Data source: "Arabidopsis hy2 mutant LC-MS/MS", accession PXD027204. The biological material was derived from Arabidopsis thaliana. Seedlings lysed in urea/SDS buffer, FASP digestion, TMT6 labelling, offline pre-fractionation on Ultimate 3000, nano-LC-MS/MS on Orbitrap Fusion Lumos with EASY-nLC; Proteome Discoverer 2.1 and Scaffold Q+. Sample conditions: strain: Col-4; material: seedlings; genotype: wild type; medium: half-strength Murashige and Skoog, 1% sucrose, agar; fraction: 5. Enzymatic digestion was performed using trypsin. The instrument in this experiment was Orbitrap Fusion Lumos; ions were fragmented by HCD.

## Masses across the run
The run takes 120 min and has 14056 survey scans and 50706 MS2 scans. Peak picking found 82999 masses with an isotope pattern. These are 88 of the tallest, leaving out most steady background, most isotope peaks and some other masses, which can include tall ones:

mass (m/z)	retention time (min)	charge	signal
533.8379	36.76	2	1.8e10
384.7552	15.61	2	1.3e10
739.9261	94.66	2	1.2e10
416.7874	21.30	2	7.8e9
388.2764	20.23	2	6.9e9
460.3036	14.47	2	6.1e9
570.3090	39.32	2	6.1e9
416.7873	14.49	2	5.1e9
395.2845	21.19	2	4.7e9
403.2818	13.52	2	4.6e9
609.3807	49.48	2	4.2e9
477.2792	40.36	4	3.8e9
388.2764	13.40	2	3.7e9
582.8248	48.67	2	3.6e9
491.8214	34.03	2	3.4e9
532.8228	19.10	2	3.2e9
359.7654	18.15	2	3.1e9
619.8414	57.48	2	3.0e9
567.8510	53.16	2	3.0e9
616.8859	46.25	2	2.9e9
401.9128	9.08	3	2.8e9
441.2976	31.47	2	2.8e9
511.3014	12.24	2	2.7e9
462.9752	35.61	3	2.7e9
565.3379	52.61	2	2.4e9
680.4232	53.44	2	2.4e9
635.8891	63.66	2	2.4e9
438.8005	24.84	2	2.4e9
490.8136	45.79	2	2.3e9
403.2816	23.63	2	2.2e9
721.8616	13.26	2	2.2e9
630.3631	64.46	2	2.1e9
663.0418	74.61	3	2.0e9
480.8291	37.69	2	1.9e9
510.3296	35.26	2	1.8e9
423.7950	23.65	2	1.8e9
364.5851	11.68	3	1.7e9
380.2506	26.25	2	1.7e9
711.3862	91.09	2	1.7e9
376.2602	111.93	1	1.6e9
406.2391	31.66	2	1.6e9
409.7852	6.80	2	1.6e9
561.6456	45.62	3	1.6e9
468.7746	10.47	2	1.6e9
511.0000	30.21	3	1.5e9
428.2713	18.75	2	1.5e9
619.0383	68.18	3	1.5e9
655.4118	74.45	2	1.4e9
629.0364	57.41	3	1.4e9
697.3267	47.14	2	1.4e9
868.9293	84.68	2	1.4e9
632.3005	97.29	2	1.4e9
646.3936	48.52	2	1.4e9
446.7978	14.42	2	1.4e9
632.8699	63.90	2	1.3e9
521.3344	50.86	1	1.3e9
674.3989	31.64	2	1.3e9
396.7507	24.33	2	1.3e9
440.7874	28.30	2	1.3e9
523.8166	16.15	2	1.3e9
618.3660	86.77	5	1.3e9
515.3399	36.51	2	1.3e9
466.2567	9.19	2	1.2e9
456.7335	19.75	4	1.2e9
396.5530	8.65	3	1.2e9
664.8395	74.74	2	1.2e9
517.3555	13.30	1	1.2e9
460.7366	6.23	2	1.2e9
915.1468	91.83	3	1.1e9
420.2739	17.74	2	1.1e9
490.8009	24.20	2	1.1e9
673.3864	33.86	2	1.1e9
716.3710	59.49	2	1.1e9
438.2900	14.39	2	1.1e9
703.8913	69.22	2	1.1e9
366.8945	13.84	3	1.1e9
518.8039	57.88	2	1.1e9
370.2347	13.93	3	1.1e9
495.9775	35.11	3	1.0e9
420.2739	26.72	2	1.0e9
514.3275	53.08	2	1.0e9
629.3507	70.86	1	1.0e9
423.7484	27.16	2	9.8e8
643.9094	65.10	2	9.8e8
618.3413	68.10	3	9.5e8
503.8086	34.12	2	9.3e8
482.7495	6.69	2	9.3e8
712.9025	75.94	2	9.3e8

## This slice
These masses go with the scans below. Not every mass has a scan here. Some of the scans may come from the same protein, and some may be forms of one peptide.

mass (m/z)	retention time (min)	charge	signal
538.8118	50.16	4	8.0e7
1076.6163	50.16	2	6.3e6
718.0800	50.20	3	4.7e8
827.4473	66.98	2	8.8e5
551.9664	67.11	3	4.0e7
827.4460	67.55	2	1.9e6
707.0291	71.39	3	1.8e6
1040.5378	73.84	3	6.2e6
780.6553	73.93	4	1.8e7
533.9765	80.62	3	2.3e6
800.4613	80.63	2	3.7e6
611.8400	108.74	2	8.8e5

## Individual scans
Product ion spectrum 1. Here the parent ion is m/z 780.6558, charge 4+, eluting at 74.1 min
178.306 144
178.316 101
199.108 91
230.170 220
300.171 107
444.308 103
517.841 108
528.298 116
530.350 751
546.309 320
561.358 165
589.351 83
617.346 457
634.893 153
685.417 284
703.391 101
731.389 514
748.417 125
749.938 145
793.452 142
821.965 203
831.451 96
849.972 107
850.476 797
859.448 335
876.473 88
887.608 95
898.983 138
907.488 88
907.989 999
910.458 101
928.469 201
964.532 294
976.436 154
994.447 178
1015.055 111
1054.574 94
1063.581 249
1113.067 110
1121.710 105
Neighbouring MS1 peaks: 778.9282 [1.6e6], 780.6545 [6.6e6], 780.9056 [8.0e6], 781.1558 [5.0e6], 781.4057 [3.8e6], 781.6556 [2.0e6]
Peak annotations:
546.309	b4
617.346	b5
731.389	b6
859.448	b7
528.298	b4-H2O
589.351	a5
703.391	a6
831.451	a7
230.170	cleaved tag
Putative peptide: [+229.1629]-GTGTANQC[+57.0215]PTIDGGSETFSFK[+229.1629]AGK[+229.1629] selected as M+1 (prob. 0.60); alternatively something else (prob. 0.40)
From: Oxygen-evolving enhancer protein 1-2, chloroplastic (PSBO2, Q9S841), if the peptide is right

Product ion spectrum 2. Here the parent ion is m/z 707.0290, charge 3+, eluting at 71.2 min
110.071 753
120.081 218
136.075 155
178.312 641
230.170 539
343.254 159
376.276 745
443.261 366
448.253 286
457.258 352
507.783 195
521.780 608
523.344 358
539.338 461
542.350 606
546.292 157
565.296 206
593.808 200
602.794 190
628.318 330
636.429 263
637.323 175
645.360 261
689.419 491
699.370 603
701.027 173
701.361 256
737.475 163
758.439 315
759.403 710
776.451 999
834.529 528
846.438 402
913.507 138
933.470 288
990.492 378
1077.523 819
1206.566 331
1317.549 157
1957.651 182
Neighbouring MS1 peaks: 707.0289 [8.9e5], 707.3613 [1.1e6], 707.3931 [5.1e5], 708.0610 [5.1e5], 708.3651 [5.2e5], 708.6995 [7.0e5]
Peak annotations:
376.276	y1
539.338	y2
699.370	y3
846.438	y4
933.470	y5
990.492	y6
1077.523	y7
1206.566	y8
343.254	b1
542.350	b3
689.419	b4
776.451	b5
913.507	b6
457.258	b6^2
521.780	b7^2
565.296	b8^2
593.808	b9^2
637.323	b10^2
758.439	b5-H2O
448.253	b6-H2O^2
628.318	b10-H2O^2
701.027	parent-H2O^3
110.071	Imm-H
120.081	Imm-F
136.075	Imm-Y
230.170	cleaved tag
701.361	parent-H2O^3 M+1
Putative peptide: [+229.1629]-LAQFSHESGSFC[+57.0215]YK[+229.1629] (prob. 0.99)
From: Endochitinase At2g43610 (At2g43610, O22842) (or a close relative)

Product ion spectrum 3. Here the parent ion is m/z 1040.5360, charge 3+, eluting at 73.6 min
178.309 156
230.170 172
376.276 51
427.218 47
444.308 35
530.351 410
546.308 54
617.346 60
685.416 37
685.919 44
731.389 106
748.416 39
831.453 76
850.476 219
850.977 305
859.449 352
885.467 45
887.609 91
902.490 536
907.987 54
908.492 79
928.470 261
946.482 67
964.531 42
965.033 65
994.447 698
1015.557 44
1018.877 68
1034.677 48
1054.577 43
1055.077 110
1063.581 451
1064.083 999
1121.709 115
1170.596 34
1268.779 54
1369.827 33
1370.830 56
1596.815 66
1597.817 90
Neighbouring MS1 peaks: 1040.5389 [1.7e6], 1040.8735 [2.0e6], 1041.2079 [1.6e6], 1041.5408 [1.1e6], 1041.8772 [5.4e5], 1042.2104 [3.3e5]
Peak annotations:
376.276	y1
546.308	b4
617.346	b5
731.389	b6
859.449	b7
831.453	a7
230.170	cleaved tag
Putative peptide: [+229.1629]-GTGTANQC[+57.0215]PTIDGGSETFSFK[+229.1629]AGK[+229.1629] selected as M+1 (prob. 0.60); alternatively something else (prob. 0.40)
From: Oxygen-evolving enhancer protein 1-2, chloroplastic (PSBO2, Q9S841), if the peptide is right

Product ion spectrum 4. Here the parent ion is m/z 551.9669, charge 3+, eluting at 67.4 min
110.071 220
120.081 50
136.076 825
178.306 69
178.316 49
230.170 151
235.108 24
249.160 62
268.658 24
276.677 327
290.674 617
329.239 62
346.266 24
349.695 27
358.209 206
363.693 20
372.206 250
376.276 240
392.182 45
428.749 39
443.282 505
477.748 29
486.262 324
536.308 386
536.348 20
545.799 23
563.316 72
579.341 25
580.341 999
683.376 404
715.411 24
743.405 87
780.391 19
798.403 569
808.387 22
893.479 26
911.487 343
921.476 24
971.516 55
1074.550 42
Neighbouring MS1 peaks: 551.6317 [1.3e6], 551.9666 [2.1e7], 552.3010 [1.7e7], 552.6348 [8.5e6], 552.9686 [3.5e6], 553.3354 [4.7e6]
Peak annotations:
376.276	y1
536.308	y2
268.658	y2^2
683.376	y3
798.403	y4
911.487	y5
1074.550	y6
329.239	b1
443.282	b2
580.341	b3
290.674	b3^2
743.405	b4
372.206	b4^2
428.749	b5^2
971.516	b6
486.262	b6^2
780.391	y4-H2O
893.479	y5-H2O
563.316	b3-NH3
363.693	b4-NH3^2
477.748	b6-NH3^2
715.411	a4
392.182	int. YLD
110.071	Imm-H
120.081	Imm-F
136.076	Imm-Y
230.170	cleaved tag
Putative peptide: [+229.1629]-VNHYLDFC[+57.0215]K[+229.1629] (prob. 0.99)
From: Endochitinase At2g43610 (At2g43610, O22842)

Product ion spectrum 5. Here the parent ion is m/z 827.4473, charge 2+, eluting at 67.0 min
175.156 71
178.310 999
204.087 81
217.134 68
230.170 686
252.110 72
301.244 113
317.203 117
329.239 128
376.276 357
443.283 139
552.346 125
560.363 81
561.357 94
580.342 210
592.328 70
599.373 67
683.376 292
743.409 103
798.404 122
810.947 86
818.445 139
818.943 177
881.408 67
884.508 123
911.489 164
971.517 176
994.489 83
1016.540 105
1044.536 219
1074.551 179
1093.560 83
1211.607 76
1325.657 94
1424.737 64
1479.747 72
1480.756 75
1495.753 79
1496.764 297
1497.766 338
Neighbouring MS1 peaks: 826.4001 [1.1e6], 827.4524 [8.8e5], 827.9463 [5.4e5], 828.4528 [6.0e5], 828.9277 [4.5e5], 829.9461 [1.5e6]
The same neutral mass as scan 4, at another charge and at about the same time. Shared peaks include that scan's b3, b4, b6, y1, y3, y4, y5 and y6.
Peak annotations:
376.276	y1
683.376	y3
798.404	y4
911.489	y5
1074.551	y6
1211.607	y7
1325.657	y8
329.239	b1
443.283	b2
580.342	b3
743.409	b4
971.517	b6
301.244	a1
552.346	a3
818.445	parent-H2O^2
230.170	cleaved tag
818.943	parent-H2O^2 M+1
Putative peptide: [+229.1629]-VNHYLDFC[+57.0215]K[+229.1629] (prob. 0.99)
From: Endochitinase At2g43610 (At2g43610, O22842)

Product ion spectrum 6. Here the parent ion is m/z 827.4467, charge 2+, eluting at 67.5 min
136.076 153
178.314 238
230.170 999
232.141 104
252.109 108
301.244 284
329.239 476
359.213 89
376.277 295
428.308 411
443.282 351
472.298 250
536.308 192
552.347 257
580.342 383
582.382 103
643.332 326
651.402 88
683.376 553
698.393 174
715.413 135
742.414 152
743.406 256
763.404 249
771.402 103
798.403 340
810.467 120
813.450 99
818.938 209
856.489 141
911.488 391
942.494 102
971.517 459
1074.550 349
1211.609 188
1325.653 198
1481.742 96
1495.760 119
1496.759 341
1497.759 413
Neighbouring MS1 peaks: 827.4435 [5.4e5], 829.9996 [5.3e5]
The same neutral mass as scan 4, at another charge and at about the same time. Shared peaks include that scan's b4, b6, y1, y2, y3, y4, y5 and y6.
Peak annotations:
376.277	y1
536.308	y2
683.376	y3
798.403	y4
911.488	y5
1074.550	y6
1211.609	y7
1325.653	y8
329.239	b1
443.282	b2
580.342	b3
743.406	b4
856.489	b5
971.517	b6
301.244	a1
552.347	a3
715.413	a4
818.938	parent-NH3^2
252.109	int. NH
136.076	Imm-Y
230.170	cleaved tag
Putative peptide: [+229.1629]-VNHYLDFC[+57.0215]K[+229.1629] (prob. 0.99)
From: Endochitinase At2g43610 (At2g43610, O22842)

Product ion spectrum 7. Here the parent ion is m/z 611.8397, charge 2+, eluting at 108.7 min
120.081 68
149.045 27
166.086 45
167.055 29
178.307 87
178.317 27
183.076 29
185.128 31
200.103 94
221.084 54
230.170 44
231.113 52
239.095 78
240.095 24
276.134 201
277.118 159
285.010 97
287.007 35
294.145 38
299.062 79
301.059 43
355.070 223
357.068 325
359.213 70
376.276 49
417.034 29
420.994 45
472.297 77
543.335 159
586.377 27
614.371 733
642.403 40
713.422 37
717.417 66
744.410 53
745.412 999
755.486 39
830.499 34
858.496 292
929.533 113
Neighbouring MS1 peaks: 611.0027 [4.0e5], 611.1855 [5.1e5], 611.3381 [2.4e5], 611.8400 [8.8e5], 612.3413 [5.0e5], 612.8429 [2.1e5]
Peak annotations:
166.086	y1
294.145	y2
359.213	b1
472.297	b2
543.335	b3
614.371	b4
745.412	b5
858.496	b6
929.533	b7
276.134	y2-H2O
277.118	y2-NH3
586.377	a4
717.417	a5
830.499	a6
185.128	int. IA
200.103	int. AQ
120.081	Imm-F
230.170	cleaved tag
Putative peptide: [+229.1629]-EIAAMLAQF (prob. 0.99)
From: Endochitinase At2g43610 (At2g43610, O22842) (or a close relative)

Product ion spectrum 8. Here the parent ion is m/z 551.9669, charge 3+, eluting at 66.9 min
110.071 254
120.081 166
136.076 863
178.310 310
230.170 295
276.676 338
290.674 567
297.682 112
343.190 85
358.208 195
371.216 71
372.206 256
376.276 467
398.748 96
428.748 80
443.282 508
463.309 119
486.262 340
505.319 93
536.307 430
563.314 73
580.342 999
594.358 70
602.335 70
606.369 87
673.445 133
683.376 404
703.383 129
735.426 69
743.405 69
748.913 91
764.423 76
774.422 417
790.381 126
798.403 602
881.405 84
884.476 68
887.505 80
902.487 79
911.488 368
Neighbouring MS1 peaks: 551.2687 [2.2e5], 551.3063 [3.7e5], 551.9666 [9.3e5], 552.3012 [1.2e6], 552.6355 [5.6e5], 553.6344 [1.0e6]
Same precursor as scan 4. The peaks in common include scan 4's b4^2, b5^2, b6^2, y1, y2, y3, y4 and y5.
Peak annotations:
376.276	y1
536.307	y2
683.376	y3
798.403	y4
911.488	y5
443.282	b2
580.342	b3
290.674	b3^2
743.405	b4
372.206	b4^2
428.748	b5^2
486.262	b6^2
563.314	b3-NH3
110.071	Imm-H
120.081	Imm-F
136.076	Imm-Y
230.170	cleaved tag
Putative peptide: [+229.1629]-VNHYLDFC[+57.0215]K[+229.1629] (prob. 0.99)
From: Endochitinase At2g43610 (At2g43610, O22842)

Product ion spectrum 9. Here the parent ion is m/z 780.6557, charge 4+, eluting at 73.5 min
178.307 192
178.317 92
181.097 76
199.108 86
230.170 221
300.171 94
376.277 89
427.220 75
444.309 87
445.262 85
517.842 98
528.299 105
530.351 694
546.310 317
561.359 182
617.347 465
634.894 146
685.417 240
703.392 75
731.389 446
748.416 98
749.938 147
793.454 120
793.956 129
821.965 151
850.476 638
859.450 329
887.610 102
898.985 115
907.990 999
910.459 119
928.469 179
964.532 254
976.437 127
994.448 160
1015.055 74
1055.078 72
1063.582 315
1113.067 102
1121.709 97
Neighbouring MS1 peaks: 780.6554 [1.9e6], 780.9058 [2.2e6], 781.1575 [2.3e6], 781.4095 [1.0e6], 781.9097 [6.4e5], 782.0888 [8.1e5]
Peak annotations:
376.277	y1
445.262	b3
546.310	b4
617.347	b5
731.389	b6
859.450	b7
528.299	b4-H2O
703.392	a6
427.220	int. PTID
230.170	cleaved tag
Putative peptide: [+229.1629]-GTGTANQC[+57.0215]PTIDGGSETFSFK[+229.1629]AGK[+229.1629] selected as M+1 (prob. 0.85); alternatively something else (prob. 0.15)
From: Oxygen-evolving enhancer protein 1-2, chloroplastic (PSBO2, Q9S841)

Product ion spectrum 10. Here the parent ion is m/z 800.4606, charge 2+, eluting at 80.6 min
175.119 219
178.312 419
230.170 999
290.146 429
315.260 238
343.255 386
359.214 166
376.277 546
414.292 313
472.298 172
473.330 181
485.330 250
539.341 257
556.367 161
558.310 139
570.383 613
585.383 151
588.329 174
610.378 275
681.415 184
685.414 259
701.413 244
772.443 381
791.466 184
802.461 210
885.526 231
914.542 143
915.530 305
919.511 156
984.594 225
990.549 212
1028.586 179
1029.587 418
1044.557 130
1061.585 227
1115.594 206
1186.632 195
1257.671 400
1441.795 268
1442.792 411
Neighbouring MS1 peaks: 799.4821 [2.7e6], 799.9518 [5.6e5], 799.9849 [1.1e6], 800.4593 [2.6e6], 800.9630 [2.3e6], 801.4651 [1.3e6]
Peak annotations:
376.277	y1
539.341	y2
610.378	y3
681.415	y4
1044.557	y7
1115.594	y8
1186.632	y9
1257.671	y10
343.255	b1
414.292	b2
485.330	b3
556.367	b4
685.414	b5
772.443	b6
919.511	b7
990.549	b8
1061.585	b9
315.260	a1
230.170	cleaved tag
Putative peptide: [+229.1629]-IAAAESFAAYK[+229.1629] (prob. 0.99)
From: Endochitinase At2g43610 (At2g43610, O22842)

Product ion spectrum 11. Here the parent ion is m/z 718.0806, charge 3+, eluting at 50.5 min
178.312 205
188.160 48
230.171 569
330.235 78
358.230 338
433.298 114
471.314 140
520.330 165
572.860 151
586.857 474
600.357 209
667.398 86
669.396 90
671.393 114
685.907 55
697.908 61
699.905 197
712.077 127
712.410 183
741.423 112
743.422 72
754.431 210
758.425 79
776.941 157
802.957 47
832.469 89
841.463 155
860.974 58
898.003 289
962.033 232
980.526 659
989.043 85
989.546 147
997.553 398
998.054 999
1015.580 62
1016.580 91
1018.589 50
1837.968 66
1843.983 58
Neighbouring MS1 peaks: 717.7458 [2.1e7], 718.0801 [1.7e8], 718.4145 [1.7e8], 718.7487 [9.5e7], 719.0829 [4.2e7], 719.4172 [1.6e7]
Peak annotations:
433.298	y2
520.330	y3
667.398	y4
754.431	y5
980.526	y7
669.396	y8^2
697.908	y9^2
741.423	y10^2
776.941	y11^2
841.463	y12^2
898.003	y13^2
358.230	b1
471.314	b2
600.357	b3
671.393	b4
758.425	b5
586.857	b7^2
699.905	b9^2
743.422	b10^2
330.235	a1
712.077	parent-H2O^3
712.410	parent-NH3^3
230.171	cleaved tag
Putative peptide: [+229.1629]-QLEASGK[+229.1629]PESFSGK[+229.1629] (prob. 0.99)
From: Oxygen-evolving enhancer protein 1-2, chloroplastic (PSBO2, Q9S841)

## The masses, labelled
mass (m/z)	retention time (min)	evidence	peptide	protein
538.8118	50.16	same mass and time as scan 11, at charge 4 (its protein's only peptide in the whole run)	[+229.1629]-QLEASGK[+229.1629]PESFSGK[+229.1629]	PSBO2 (rests on one peptide)
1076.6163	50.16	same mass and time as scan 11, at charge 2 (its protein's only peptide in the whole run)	[+229.1629]-QLEASGK[+229.1629]PESFSGK[+229.1629]	PSBO2 (rests on one peptide)
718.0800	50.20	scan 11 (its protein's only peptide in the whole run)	[+229.1629]-QLEASGK[+229.1629]PESFSGK[+229.1629]	PSBO2 (rests on one peptide)
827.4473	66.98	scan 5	[+229.1629]-VNHYLDFC[+57.0215]K[+229.1629]	At2g43610
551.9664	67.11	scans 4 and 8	[+229.1629]-VNHYLDFC[+57.0215]K[+229.1629]	At2g43610
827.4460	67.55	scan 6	[+229.1629]-VNHYLDFC[+57.0215]K[+229.1629]	At2g43610
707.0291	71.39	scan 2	[+229.1629]-LAQFSHESGSFC[+57.0215]YK[+229.1629]	At2g43610 (or a close relative)
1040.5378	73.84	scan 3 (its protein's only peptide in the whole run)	[+229.1629]-GTGTANQC[+57.0215]PTIDGGSETFSFK[+229.1629]AGK[+229.1629] selected as M+1 (uncertain)	PSBO2, if the peptide is right (rests on one peptide)
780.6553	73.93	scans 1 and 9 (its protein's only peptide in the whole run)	[+229.1629]-GTGTANQC[+57.0215]PTIDGGSETFSFK[+229.1629]AGK[+229.1629] selected as M+1	PSBO2 (rests on one peptide)
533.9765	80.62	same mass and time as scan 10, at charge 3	[+229.1629]-IAAAESFAAYK[+229.1629]	At2g43610
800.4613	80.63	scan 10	[+229.1629]-IAAAESFAAYK[+229.1629]	At2g43610
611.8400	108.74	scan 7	[+229.1629]-EIAAMLAQF	At2g43610 (or a close relative)

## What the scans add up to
- Scans 2, 4, 5, 6, 7, 8 and 10: 4 peptides of Endochitinase At2g43610 (At2g43610, O22842). These scans cover residues 120-130, 137-155 and 261-269 of its 281 residues. 2 of the peptides could also come from a close relative.
- Scans 9 and 11: 2 peptides of Oxygen-evolving enhancer protein 1-2, chloroplastic (PSBO2, Q9S841). These scans cover residues 106-129 and 216-229 of its 331 residues. Scans 1 and 3 may belong here too.